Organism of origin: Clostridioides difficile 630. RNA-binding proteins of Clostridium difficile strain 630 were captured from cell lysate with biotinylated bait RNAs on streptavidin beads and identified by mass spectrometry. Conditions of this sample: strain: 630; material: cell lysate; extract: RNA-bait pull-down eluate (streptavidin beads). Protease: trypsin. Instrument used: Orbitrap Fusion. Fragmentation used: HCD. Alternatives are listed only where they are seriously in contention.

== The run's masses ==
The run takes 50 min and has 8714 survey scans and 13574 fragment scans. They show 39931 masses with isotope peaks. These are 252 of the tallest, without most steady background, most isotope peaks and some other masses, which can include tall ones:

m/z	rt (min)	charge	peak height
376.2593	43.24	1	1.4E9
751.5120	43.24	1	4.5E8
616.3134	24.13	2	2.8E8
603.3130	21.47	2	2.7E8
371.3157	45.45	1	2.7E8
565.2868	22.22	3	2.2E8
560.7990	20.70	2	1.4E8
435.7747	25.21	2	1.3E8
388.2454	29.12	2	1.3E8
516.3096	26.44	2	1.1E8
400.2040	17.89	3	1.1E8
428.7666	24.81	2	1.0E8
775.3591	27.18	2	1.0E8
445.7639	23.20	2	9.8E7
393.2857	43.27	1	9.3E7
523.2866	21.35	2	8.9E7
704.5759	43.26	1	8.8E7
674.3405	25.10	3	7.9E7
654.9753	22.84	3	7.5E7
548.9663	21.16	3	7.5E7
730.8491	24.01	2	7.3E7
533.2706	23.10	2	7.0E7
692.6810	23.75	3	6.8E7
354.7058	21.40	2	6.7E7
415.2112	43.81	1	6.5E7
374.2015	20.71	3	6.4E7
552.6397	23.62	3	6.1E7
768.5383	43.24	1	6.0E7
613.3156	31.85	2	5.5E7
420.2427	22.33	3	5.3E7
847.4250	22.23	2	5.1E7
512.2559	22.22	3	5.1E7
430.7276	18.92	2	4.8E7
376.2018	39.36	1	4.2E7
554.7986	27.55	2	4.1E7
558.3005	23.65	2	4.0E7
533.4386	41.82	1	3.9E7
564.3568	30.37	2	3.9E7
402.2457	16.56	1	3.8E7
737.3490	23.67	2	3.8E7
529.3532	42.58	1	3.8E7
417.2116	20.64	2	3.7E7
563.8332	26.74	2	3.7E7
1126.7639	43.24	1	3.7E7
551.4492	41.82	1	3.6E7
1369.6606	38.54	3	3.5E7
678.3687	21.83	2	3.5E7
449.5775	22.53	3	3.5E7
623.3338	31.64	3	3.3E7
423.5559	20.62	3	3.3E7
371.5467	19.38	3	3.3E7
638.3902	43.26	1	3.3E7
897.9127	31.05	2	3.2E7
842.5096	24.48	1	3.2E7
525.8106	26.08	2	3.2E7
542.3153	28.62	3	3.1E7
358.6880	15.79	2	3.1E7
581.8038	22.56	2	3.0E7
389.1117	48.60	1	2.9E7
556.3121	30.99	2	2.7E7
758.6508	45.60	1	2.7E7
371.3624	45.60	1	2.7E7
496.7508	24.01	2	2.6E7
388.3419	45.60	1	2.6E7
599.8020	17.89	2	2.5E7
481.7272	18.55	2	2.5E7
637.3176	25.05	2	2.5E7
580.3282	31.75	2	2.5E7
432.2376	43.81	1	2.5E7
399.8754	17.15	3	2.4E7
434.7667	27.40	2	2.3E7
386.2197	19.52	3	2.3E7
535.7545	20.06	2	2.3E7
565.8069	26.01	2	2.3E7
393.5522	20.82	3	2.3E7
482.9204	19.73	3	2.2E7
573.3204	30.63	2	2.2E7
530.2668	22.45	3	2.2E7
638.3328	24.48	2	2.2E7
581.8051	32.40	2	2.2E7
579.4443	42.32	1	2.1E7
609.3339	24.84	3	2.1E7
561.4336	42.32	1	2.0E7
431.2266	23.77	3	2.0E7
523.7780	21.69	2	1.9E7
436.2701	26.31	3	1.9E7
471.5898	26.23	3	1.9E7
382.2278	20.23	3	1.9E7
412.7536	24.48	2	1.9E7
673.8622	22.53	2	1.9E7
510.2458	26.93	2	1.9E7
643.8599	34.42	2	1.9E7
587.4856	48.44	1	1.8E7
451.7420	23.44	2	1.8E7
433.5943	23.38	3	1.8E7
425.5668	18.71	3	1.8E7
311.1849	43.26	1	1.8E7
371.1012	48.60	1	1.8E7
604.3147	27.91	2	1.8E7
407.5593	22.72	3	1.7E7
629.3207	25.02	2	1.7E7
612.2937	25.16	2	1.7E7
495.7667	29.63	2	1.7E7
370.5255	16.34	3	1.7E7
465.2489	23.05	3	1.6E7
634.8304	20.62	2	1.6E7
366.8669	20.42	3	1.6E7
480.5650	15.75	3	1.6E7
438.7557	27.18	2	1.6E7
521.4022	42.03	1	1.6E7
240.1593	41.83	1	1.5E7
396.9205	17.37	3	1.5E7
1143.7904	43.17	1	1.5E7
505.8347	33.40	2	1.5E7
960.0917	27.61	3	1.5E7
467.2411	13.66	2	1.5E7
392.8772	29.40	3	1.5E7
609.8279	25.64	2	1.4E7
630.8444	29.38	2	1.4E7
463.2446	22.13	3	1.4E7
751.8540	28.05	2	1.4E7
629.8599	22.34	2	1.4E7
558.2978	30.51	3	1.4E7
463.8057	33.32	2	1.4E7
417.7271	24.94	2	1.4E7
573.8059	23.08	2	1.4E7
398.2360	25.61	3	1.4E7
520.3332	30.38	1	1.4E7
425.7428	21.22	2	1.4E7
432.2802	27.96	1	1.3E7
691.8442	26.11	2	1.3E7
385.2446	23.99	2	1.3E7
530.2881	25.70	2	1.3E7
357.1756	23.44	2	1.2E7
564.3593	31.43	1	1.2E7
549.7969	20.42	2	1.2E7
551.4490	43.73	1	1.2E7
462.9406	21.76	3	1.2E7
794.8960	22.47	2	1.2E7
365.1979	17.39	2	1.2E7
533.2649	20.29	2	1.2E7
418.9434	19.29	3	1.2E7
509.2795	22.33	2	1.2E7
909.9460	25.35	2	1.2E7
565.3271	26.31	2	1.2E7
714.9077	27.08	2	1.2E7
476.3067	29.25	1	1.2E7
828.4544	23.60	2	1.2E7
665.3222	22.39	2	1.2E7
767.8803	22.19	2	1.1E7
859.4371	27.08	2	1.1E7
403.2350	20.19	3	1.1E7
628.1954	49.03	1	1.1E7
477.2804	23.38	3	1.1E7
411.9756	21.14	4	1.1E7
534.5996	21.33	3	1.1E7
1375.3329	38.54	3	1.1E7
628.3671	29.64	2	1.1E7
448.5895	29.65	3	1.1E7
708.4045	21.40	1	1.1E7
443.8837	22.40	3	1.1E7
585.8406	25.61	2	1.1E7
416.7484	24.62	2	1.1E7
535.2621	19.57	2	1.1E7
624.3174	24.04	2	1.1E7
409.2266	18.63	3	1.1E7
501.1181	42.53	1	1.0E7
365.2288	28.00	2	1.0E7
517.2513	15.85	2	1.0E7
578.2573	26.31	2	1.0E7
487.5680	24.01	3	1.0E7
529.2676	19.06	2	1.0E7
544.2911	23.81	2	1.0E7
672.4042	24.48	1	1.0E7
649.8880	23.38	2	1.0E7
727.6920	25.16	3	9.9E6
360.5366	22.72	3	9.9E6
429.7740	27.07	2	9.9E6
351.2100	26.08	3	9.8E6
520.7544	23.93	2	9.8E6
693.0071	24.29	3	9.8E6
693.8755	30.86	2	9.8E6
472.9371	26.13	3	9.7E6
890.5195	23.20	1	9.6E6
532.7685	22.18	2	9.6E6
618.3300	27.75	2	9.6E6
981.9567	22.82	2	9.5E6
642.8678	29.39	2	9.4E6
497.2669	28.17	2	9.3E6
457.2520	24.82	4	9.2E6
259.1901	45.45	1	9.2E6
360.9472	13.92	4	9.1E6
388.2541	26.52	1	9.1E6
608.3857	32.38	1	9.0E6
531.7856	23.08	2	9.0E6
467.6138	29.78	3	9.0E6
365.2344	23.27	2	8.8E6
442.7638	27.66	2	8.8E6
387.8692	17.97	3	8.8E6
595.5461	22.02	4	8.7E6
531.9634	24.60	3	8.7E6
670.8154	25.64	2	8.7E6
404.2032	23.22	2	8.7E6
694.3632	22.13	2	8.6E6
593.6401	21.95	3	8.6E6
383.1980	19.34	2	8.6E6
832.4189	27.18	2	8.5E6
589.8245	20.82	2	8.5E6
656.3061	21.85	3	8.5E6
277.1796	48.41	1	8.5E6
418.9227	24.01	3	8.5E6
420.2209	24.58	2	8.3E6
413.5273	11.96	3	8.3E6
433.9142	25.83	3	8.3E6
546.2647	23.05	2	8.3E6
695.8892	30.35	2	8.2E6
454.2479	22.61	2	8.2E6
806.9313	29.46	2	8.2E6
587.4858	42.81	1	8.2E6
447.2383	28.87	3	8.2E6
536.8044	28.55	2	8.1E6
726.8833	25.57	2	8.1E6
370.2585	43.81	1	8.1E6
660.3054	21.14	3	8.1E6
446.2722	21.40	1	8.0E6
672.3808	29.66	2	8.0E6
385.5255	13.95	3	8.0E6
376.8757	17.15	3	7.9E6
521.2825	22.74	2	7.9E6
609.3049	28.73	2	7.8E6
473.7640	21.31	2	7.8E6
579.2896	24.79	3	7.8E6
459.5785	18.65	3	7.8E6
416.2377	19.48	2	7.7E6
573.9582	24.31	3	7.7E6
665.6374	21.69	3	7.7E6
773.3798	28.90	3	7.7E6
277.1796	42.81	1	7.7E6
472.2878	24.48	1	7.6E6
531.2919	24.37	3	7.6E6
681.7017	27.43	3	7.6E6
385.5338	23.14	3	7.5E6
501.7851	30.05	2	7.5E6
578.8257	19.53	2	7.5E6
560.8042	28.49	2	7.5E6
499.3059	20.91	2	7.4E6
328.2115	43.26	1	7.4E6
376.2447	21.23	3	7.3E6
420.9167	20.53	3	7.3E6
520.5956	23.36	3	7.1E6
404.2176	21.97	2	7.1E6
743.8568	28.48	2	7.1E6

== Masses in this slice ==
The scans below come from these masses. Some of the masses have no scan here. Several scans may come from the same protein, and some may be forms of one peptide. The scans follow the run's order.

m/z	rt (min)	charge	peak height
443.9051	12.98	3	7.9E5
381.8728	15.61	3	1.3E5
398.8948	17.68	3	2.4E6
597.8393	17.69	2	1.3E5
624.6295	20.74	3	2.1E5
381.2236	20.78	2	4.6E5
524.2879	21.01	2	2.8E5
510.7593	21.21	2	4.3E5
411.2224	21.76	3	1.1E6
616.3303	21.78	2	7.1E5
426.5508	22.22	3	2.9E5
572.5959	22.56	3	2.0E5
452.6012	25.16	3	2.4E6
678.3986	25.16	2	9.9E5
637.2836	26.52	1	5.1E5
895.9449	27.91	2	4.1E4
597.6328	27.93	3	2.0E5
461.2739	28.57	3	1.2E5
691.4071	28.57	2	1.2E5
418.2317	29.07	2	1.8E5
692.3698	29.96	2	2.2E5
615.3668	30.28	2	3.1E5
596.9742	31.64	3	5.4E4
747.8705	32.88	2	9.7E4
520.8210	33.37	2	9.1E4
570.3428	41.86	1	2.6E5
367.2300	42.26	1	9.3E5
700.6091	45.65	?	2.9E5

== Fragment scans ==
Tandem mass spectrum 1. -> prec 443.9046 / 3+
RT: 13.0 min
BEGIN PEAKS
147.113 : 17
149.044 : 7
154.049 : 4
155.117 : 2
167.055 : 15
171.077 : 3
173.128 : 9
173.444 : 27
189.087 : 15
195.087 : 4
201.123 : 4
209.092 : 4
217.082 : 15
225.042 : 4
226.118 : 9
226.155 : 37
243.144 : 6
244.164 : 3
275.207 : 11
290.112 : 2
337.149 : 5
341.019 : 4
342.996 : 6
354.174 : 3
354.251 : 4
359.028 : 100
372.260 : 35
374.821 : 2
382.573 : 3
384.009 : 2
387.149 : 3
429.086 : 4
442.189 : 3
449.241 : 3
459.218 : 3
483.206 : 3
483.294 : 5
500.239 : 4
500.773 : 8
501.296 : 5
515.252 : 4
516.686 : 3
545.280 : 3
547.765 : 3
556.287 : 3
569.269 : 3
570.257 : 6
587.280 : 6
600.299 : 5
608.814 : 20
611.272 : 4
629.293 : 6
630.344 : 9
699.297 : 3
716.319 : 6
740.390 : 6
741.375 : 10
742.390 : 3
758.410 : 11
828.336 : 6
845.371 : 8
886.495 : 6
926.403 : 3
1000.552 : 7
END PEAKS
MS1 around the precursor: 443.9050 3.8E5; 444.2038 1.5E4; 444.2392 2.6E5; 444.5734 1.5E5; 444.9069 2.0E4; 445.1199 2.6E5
Hits:
#1 ISENKQEEPKK, probability 0.99
Protein: Stage 0 sporulation protein J, site-specific DNA-binding protein (spo0J, Q181S3)
What each peak is:
147.113: y1
173.128: a2
201.123: b2
275.207: y2
354.251: y3-H2O
372.260: y3
387.149: internal QEE
459.218: internal SENK
483.294: y4-H2O
500.773: y8^2
501.296: y4
556.287: y9-H2O^2
600.299: y10-NH3^2
608.814: y10^2
630.344: y5
740.390: y6-H2O
741.375: y6-NH3
758.410: y6
886.495: y7
1000.552: y8

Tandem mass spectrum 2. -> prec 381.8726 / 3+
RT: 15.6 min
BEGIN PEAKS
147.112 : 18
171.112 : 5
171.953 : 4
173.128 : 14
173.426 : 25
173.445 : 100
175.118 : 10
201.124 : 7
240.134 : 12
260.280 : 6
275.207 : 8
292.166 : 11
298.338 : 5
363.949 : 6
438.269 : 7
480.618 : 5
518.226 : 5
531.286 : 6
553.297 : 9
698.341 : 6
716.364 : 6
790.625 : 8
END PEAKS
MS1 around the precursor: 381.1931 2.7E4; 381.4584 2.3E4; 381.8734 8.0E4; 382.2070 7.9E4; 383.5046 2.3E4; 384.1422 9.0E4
Hits:
#1 AVEKYDYKK, probability 0.98
Protein: RNA polymerase sigma factor (sigA2, Q18C16)
What each peak is:
147.112: y1
171.112: b2
275.207: y2
438.269: y3
553.297: y4
698.341: y5-H2O
716.364: y5

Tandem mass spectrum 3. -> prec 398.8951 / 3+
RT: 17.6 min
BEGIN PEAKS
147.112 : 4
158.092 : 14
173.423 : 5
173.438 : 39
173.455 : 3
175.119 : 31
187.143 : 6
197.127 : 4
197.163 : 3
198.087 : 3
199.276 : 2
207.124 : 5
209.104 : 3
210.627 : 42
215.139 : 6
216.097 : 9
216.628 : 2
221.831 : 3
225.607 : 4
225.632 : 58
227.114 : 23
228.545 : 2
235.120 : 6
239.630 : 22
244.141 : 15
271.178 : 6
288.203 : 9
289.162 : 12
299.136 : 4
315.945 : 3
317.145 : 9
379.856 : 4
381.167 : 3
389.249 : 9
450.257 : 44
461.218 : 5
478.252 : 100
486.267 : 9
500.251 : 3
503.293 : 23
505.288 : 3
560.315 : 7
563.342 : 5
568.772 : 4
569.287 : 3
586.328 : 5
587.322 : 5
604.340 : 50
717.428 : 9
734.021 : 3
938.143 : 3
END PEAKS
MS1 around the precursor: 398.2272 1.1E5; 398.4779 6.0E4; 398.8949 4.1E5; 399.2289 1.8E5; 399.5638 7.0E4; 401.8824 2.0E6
Hits:
#1 SRPHITNTLR, probability 0.99
Protein: Stage 0 sporulation protein J, site-specific DNA-binding protein (spo0J, Q181S3)
What each peak is:
158.092: y1-NH3
175.119: y1
187.143: internal IT-CO
197.127: internal IT-H2O
198.087: internal TN-H2O
207.124: internal PH-CO
215.139: internal IT
216.097: internal TN
227.114: b2-NH3
235.120: internal PH
239.630: b4^2
244.141: b2
271.178: y2-NH3
288.203: y2
299.136: internal TNT-H2O
317.145: internal TNT
389.249: y3
450.257: a4
478.252: b4
486.267: y4-NH3
503.293: y4
586.328: y5-H2O
604.340: y5
717.428: y6

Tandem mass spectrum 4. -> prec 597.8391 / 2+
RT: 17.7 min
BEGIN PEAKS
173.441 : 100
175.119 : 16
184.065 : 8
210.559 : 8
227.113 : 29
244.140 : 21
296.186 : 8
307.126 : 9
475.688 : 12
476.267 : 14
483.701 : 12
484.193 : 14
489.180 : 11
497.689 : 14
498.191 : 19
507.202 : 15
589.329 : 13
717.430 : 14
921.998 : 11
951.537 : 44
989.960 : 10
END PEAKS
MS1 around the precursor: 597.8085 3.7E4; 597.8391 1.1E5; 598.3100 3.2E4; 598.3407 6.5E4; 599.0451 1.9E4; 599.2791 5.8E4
Same neutral mass as scan 3, at another charge and at about the same time. The peaks in common include that scan's b2, y1 and y6.
Hits:
#1 SRPHITNTLR, probability 0.90
Protein: Stage 0 sporulation protein J, site-specific DNA-binding protein (spo0J, Q181S3)
What each peak is:
175.119: y1
227.113: b2-NH3
244.140: b2
476.267: y8^2
589.329: precursor-NH3^2
717.430: y6
951.537: y8

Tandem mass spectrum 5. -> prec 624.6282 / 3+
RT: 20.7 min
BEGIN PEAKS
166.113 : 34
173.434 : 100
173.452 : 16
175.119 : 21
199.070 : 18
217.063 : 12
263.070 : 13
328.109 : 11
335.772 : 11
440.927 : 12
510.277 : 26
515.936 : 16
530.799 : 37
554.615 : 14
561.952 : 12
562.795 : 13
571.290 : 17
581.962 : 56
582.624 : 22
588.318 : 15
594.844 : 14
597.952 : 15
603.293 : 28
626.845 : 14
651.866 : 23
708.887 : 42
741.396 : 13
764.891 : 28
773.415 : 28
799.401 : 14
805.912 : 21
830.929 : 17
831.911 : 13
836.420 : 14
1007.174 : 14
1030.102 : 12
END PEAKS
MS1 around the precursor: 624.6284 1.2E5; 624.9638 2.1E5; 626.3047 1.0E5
Hits:
#1 M[+15.9949]DENNKYM[+15.9949]IIAGERR, probability 0.80
Protein: Stage 0 sporulation protein J, site-specific DNA-binding protein (spo0J, Q181S3), if the peptide is right
What each peak is:
166.113: y2^2
175.119: y1
199.070: b2-CH4SO
263.070: b2
530.799: y9-CH4SO^2
562.795: y9^2
571.290: y5-NH3
588.318: y5
594.844: y10-CH4SO^2
603.293: precursor-CH4SO^3
626.845: y10^2

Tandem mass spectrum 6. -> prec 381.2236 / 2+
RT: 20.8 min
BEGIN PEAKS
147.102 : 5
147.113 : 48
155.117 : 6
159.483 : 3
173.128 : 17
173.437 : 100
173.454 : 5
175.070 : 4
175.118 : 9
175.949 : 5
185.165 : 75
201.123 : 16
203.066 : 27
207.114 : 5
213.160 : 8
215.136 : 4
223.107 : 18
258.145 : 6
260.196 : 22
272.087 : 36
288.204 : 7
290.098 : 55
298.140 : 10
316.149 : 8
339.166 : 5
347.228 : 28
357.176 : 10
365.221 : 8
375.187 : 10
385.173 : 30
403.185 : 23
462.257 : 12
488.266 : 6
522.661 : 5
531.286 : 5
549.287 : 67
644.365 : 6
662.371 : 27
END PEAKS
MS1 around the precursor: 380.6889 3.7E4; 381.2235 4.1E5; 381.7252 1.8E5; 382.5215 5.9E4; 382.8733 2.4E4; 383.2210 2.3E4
Hits:
#1 VLSDSIK, probability 0.98
Protein: Stage 0 sporulation protein J, site-specific DNA-binding protein (spo0J, Q181S3)
What each peak is:
147.113: y1
173.128: internal LS-CO
175.070: internal SD-CO
185.165: a2
201.123: internal LS
203.066: internal SD
213.160: b2
260.196: y2
272.087: internal SDS-H2O
290.098: internal SDS
298.140: internal LSD-H2O
316.149: internal LSD
347.228: y3
403.185: internal LSDS
462.257: y4
549.287: y5
644.365: y6-H2O
662.371: y6

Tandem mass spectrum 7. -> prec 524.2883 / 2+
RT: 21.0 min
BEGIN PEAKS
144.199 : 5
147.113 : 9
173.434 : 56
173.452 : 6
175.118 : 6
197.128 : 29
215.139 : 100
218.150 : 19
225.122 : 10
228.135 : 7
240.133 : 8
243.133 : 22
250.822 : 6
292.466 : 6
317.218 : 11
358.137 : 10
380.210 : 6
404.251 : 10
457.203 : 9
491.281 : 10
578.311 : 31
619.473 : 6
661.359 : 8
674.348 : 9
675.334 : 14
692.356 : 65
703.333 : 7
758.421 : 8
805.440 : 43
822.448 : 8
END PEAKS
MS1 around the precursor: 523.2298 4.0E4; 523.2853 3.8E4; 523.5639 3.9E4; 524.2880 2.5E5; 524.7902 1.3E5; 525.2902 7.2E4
Hits:
#1 EIINSSSVAK, probability 0.99
Protein: RNA polymerase sigma factor (sigA2, Q18C16)
What each peak is:
147.113: y1
215.139: a2
218.150: y2
225.122: b2-H2O
228.135: internal IN
243.133: b2
317.218: y3
404.251: y4
491.281: y5
578.311: y6
674.348: y7-H2O
675.334: y7-NH3
692.356: y7
805.440: y8

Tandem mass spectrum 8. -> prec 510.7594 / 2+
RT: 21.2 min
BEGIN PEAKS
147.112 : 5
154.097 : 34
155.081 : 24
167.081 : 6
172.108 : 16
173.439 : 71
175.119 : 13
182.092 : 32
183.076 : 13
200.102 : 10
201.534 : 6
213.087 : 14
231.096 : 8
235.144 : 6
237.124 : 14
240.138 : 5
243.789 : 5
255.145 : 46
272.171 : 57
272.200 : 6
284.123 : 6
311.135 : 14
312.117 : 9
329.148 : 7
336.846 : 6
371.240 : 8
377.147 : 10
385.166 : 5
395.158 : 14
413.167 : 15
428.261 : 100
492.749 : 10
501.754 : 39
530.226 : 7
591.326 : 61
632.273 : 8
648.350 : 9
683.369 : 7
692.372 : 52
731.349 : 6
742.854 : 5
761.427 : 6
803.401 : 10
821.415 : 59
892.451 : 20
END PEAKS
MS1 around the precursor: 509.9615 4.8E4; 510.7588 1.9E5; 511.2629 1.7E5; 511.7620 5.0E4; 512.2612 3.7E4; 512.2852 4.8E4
Hits:
#1 QAETYGVPR, probability 0.99
Protein: Elongation factor G (fusA, Q18CF4)
What each peak is:
172.108: a2
175.119: y1
182.092: b2-H2O
183.076: b2-NH3
200.102: b2
213.087: internal ET-H2O
231.096: internal ET
255.145: y2-NH3
272.171: y2
311.135: b3-H2O
312.117: b3-NH3
329.148: b3
371.240: y3
413.167: b4-NH3
428.261: y4
501.754: precursor-H2O^2
591.326: y5
632.273: b6-H2O
692.372: y6
803.401: y7-H2O
821.415: y7
892.451: y8

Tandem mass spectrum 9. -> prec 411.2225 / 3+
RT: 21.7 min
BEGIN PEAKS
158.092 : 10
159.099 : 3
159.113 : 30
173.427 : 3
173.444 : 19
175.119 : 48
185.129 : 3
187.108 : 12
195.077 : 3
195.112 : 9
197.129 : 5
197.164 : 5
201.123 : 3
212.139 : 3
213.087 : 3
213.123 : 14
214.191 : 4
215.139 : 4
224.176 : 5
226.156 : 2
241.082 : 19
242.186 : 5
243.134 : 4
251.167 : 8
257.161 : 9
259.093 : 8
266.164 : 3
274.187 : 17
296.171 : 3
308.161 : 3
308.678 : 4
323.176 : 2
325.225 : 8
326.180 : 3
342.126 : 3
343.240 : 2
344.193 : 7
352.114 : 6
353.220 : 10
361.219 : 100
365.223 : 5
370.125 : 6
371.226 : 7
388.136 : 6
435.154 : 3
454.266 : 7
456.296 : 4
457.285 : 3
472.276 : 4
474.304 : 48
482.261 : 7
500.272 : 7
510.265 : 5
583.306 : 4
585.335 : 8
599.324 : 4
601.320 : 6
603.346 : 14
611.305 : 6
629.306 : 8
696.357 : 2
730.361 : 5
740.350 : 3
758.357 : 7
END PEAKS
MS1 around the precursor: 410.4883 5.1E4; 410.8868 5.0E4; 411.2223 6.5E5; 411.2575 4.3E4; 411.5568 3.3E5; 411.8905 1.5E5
Hits:
#1 KIEEEELSVR, probability 0.99
Protein: Stage 0 sporulation protein J, site-specific DNA-binding protein (spo0J, Q181S3)
What each peak is:
158.092: y1-NH3
159.113: internal SV-CO
175.119: y1
187.108: internal SV
201.123: internal LS
214.191: a2
215.139: internal IE-CO
224.176: b2-H2O
241.082: internal EE-H2O
242.186: b2
243.134: internal IE
257.161: y2-NH3
259.093: internal EE
274.187: y2
344.193: y3-NH3
353.220: b3-H2O
361.219: y3
370.125: internal EEE-H2O
371.226: b3
388.136: internal EEE
456.296: y4-H2O
472.276: a4
474.304: y4
482.261: b4-H2O
500.272: b4
585.335: y5-H2O
603.346: y5
611.305: b5-H2O
730.361: a6
740.350: b6-H2O
758.357: b6

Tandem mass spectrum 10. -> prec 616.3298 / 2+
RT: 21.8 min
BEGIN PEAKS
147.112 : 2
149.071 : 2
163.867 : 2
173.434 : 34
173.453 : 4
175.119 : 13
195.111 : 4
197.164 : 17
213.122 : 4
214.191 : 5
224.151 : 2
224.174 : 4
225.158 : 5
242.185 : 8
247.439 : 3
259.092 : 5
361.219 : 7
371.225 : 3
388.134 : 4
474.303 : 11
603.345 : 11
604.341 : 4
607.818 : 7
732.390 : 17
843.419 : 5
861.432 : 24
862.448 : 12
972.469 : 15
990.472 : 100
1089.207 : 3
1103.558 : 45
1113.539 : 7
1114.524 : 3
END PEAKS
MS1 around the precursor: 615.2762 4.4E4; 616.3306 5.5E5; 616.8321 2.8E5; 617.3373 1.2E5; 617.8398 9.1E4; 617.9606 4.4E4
The same neutral mass as scan 9, in a different charge state and at about the same time. The peaks in common include scan 9's b2, b3, y1, y3, y4 and y5.
Hits:
#1 KIEEEELSVR, probability 0.99
Protein: Stage 0 sporulation protein J, site-specific DNA-binding protein (spo0J, Q181S3)
What each peak is:
175.119: y1
214.191: a2
224.174: b2-H2O
225.158: b2-NH3
242.185: b2
259.092: internal EE
361.219: y3
371.225: b3
388.134: internal EEE
474.303: y4
603.345: y5
607.818: precursor-NH3^2
732.390: y6
843.419: y7-H2O
861.432: y7
972.469: y8-H2O
990.472: y8
1103.558: y9

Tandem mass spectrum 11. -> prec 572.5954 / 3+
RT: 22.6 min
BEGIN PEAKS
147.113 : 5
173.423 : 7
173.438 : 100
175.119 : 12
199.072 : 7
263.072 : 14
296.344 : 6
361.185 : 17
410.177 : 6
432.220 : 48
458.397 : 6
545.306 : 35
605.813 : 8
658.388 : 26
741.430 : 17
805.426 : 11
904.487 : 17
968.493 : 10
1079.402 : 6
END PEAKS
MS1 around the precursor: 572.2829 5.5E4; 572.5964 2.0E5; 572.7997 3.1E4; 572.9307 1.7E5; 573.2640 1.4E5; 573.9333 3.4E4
Hits:
#1 M[+15.9949]DENNKYM[+15.9949]IIAGER, probability 0.99
Protein: Stage 0 sporulation protein J, site-specific DNA-binding protein (spo0J, Q181S3)
What each peak is:
175.119: y1
199.072: b2-CH4SO
263.072: b2
361.185: y3
432.220: y4
545.306: y5
605.813: y10^2
658.388: y6
741.430: y7-CH4SO
805.426: y7
904.487: y8-CH4SO
968.493: y8

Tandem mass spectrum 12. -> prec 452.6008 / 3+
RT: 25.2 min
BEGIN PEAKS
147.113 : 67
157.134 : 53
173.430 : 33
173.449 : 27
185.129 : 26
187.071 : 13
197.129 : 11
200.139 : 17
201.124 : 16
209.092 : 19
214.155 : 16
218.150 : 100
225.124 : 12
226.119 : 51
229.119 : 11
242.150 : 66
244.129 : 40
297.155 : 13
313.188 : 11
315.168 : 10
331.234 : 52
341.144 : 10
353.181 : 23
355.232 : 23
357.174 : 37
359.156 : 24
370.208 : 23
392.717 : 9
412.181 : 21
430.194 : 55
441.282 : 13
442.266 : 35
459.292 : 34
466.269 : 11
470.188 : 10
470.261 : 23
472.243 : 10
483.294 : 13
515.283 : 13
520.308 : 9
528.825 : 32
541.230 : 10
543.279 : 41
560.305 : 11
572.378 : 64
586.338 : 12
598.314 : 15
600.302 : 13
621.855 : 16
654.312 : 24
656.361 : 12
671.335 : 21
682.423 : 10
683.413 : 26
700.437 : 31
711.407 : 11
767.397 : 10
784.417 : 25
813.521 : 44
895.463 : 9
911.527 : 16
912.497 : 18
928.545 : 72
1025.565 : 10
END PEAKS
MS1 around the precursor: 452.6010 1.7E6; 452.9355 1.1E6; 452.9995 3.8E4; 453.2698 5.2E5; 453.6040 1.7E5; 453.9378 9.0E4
Hits:
#1 IADKDLQLQIAK, probability 0.99
Protein: Stage 0 sporulation protein J, site-specific DNA-binding protein (spo0J, Q181S3)
What each peak is:
147.113: y1
157.134: a2
185.129: b2
187.071: internal AD
200.139: y2-H2O
201.124: y2-NH3
214.155: internal LQ-CO
218.150: y2
229.119: internal DL
242.150: internal LQ
244.129: internal DK
313.188: internal QIA
315.168: internal ADK
331.234: y3
355.232: internal LQL
357.174: internal DLQ
359.156: internal DKD
370.208: internal QLQ
392.717: b7^2
430.194: internal ADKD
441.282: y4-H2O
442.266: y4-NH3
459.292: y4
470.261: internal DLQL
472.243: internal DKDL
483.294: internal LQLQ
515.283: a5
520.308: y9-NH3^2
528.825: y9^2
543.279: b5
572.378: y5
586.338: y10^2
621.855: y11^2
656.361: b6
683.413: y6-NH3
700.437: y6
767.397: b7-NH3
784.417: b7
813.521: y7
911.527: y8-NH3
928.545: y8
1025.565: b9

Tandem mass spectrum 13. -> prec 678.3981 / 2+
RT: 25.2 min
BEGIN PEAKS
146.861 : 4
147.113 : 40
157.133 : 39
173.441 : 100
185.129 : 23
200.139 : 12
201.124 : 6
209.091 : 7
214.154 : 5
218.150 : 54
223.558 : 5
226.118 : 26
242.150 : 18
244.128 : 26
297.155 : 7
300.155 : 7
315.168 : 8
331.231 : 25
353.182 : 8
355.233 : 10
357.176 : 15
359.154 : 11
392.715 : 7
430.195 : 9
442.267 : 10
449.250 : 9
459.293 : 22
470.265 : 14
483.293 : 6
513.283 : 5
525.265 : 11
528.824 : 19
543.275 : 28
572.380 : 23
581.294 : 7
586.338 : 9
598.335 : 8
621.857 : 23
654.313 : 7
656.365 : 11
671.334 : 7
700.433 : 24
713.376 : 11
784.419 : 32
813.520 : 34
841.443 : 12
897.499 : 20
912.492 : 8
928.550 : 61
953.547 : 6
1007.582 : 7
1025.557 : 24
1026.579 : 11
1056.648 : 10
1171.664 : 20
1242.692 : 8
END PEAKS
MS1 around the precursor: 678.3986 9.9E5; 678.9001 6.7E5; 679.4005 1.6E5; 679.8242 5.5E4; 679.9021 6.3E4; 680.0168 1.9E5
Same neutral mass as scan 12, at another charge and at about the same time. Recurring here: scan 12's y4, y5, y6, y7, y8, y9^2, y10^2 and y11^2.
Hits:
#1 IADKDLQLQIAK, probability 0.99
Protein: Stage 0 sporulation protein J, site-specific DNA-binding protein (spo0J, Q181S3)
What each peak is:
147.113: y1
157.133: a2
185.129: b2
200.139: y2-H2O
201.124: y2-NH3
214.154: internal LQ-CO
218.150: y2
242.150: internal LQ
244.128: internal DK
300.155: b3
315.168: internal ADK
331.231: y3
355.233: internal LQL
357.176: internal DLQ
359.154: internal DKD
392.715: b7^2
430.195: internal ADKD
442.267: y4-NH3
449.250: b8^2
459.293: y4
483.293: internal LQLQ
513.283: b9^2
525.265: b5-H2O
528.824: y9^2
543.275: b5
572.380: y5
586.338: y10^2
621.857: y11^2
656.365: b6
700.433: y6
784.419: b7
813.520: y7
897.499: b8
928.550: y8
1025.557: b9
1056.648: y9
1171.664: y10
1242.692: y11

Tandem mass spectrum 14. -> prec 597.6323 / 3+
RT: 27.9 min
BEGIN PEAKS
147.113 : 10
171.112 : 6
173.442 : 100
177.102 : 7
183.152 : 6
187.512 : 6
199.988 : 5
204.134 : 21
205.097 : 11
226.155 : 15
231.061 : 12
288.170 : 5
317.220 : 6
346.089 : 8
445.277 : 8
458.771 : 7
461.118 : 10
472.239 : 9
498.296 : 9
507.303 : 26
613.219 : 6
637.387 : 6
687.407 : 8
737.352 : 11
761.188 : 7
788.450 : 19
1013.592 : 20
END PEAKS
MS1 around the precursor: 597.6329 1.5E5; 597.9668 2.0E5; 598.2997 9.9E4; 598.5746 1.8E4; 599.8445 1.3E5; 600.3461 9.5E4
Hits:
#1 FGIDDDDPKTLEQIGK, probability 0.99
Protein: RNA polymerase sigma factor (sigA2, Q18C16)
What each peak is:
147.113: y1
171.112: internal GI
177.102: a2
204.134: y2
205.097: b2
226.155: internal PK
231.061: internal DD
317.220: y3
346.089: internal DDD
445.277: y4
461.118: internal DDDD
472.239: internal TLEQ
498.296: y9-H2O^2
507.303: y9^2
687.407: y6
737.352: y13^2
788.450: y7
1013.592: y9

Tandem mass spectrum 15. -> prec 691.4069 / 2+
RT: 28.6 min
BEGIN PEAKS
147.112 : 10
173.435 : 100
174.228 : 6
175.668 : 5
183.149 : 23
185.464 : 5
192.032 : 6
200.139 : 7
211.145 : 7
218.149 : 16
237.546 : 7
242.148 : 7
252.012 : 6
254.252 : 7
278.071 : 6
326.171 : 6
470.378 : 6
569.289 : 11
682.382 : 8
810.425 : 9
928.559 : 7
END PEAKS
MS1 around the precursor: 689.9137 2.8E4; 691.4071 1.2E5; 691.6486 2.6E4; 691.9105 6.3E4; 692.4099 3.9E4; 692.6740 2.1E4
Against scan 13, the neutral mass is about 26.02 Da heavier. Shared peaks include scan 13's y1, y2 and y8. Shifted by that mass: that scan's b2 to 211.145, b3 to 326.171, b5 to 569.289, b6 to 682.382, b7 to 810.425.
Hits:
#1 [+26.0157]-IADKDLQLQIAK, probability 0.85
Protein: Stage 0 sporulation protein J, site-specific DNA-binding protein (spo0J, Q181S3)
What each peak is:
147.112: y1
183.149: a2
200.139: y2-H2O
211.145: b2
218.149: y2
326.171: b3
569.289: b5
682.382: b6
810.425: b7
928.559: y8

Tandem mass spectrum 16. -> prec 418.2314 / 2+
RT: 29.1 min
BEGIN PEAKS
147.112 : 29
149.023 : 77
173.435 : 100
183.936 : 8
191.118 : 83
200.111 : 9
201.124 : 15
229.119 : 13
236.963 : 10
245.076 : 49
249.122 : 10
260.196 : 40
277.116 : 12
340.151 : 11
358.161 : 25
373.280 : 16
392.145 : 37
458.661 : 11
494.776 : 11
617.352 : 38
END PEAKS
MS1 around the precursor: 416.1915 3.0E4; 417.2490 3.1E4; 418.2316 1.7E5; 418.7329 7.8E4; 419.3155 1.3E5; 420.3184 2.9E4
Hits: unassigned

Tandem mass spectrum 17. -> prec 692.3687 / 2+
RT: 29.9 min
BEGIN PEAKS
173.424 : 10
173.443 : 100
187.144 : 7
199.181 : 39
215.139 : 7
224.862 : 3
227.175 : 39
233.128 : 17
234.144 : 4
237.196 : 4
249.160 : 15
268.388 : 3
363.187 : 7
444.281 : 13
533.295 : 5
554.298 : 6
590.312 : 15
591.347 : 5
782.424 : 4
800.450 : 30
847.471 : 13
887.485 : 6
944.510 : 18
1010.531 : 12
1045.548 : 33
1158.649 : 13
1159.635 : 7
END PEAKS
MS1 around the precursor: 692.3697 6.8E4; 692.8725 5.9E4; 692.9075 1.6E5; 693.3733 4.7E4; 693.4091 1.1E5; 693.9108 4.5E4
Hits:
#1 YIPYGAQFPISK, probability 0.99
Protein: RNA methylase (CD630_17800, Q186Y7)
What each peak is:
234.144: y2
249.160: a2
444.281: y4
554.298: y10^2
591.347: y5
847.471: y8
1010.531: y9
Another precursor seems to contribute: ILITGSPIGGISEK (2+), giving b2 227.175, y3 363.187, y5 533.295, y6 590.312, y8 800.450, y9 887.485, y10 944.510, y11 1045.548

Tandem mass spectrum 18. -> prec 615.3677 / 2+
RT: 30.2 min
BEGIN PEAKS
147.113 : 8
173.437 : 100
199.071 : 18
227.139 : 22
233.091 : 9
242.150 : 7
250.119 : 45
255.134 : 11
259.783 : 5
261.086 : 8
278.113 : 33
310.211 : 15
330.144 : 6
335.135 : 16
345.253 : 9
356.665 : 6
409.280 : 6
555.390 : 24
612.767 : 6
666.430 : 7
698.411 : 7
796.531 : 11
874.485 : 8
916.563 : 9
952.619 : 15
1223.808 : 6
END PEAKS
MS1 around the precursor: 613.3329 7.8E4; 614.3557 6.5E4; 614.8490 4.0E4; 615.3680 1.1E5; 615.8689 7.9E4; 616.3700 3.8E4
Hits:
#1 NYGVLQPIVVK, probability 0.99
Protein: Stage 0 sporulation protein J, site-specific DNA-binding protein (spo0J, Q181S3)
What each peak is:
147.113: y1
242.150: internal LQ
250.119: a2
261.086: b2-NH3
278.113: b2
310.211: internal PIV
335.135: b3
345.253: y3
409.280: internal PIVV
555.390: y5
796.531: y7
952.619: y9

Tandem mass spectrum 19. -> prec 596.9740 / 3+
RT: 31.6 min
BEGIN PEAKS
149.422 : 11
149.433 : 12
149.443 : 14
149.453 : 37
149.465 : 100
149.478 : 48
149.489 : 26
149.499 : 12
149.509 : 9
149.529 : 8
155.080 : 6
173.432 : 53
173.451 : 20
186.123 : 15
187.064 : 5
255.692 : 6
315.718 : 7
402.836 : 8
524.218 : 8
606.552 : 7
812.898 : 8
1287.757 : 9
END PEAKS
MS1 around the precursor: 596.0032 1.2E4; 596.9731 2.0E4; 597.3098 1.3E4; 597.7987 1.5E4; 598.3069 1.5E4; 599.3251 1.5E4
Hits: no reliable match

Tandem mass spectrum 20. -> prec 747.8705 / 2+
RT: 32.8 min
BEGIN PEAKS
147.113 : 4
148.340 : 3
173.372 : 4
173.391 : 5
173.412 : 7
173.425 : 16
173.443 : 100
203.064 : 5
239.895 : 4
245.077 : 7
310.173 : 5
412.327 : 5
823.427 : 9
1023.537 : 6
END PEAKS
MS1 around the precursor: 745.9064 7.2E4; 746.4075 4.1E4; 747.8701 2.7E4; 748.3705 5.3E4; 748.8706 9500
Hits:
#1 EDLNSIEEALAYK, probability 0.90
Protein: Stage 0 sporulation protein J, site-specific DNA-binding protein (spo0J, Q181S3)
What each peak is:
147.113: y1
245.077: b2
310.173: y2
823.427: y7
1023.537: y9

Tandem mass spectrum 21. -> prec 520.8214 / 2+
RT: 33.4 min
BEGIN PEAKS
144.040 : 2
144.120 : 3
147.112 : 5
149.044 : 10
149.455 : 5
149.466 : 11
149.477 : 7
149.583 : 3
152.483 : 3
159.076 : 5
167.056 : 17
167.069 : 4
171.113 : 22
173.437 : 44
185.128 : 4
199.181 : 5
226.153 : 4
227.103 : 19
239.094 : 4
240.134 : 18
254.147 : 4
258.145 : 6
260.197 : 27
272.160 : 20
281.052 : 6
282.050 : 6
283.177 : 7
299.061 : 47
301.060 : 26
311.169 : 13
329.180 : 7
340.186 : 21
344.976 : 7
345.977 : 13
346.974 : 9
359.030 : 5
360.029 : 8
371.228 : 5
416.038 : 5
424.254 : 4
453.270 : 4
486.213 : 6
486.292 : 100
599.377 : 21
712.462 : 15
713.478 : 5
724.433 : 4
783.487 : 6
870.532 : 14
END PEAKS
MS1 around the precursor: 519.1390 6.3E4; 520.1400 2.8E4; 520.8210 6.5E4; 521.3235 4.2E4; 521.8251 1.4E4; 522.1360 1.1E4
Hits:
#1 GLSALIPEIK, probability 0.99
Protein: Stage 0 sporulation protein J, site-specific DNA-binding protein (spo0J, Q181S3)
What each peak is:
147.112: y1
159.076: internal SA
171.113: b2
185.128: internal AL
227.103: internal PE
240.134: b3-H2O
258.145: b3
260.197: y2
272.160: internal LSA
311.169: b4-H2O
329.180: b4
340.186: internal IPE
371.228: y3-H2O
424.254: b5-H2O
453.270: internal LIPE
486.292: y4
599.377: y5
712.462: y6
783.487: y7
870.532: y8

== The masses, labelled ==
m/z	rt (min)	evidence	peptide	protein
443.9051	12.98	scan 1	ISENKQEEPKK	spo0J
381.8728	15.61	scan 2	AVEKYDYKK	sigA2
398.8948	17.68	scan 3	SRPHITNTLR	spo0J
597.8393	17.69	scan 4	SRPHITNTLR	spo0J
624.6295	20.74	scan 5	M[+15.9949]DENNKYM[+15.9949]IIAGERR (uncertain)	spo0J, if the peptide is right
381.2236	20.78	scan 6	VLSDSIK	spo0J
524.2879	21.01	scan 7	EIINSSSVAK	sigA2
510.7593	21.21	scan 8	QAETYGVPR	fusA
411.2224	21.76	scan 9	KIEEEELSVR	spo0J
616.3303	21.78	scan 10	KIEEEELSVR	spo0J
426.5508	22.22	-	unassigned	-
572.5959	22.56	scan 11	M[+15.9949]DENNKYM[+15.9949]IIAGER	spo0J
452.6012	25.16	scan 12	IADKDLQLQIAK	spo0J
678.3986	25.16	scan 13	IADKDLQLQIAK	spo0J
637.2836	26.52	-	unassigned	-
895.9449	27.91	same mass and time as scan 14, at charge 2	FGIDDDDPKTLEQIGK	sigA2
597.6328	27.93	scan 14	FGIDDDDPKTLEQIGK	sigA2
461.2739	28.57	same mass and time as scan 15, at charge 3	[+26.0157]-IADKDLQLQIAK	spo0J
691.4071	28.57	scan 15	[+26.0157]-IADKDLQLQIAK	spo0J
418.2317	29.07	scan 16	unassigned	-
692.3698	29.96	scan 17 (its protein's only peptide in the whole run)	YIPYGAQFPISK	RNA methylase (Q186Y7) (rests on one peptide)
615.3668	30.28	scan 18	NYGVLQPIVVK	spo0J
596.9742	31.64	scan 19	unassigned	-
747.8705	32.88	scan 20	EDLNSIEEALAYK	spo0J
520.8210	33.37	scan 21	GLSALIPEIK	spo0J
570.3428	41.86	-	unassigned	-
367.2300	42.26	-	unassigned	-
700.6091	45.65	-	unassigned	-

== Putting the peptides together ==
- Scans 1, 3, 4, 6, 9, 10, 11, 12, 13, 15, 18, 20 and 21: 9 peptides of Stage 0 sporulation protein J, site-specific DNA-binding protein (spo0J, Q181S3). These scans cover residues 14-23, 57-88, 125-137, 157-166, 194-215 and 224-234 of its 287 residues. Scan 5 may belong here too.
- Scans 2, 7 and 14: 3 peptides of RNA polymerase sigma factor (sigA2, Q18C16). These scans cover residues 50-59, 98-106 and 248-263 of its 296 residues.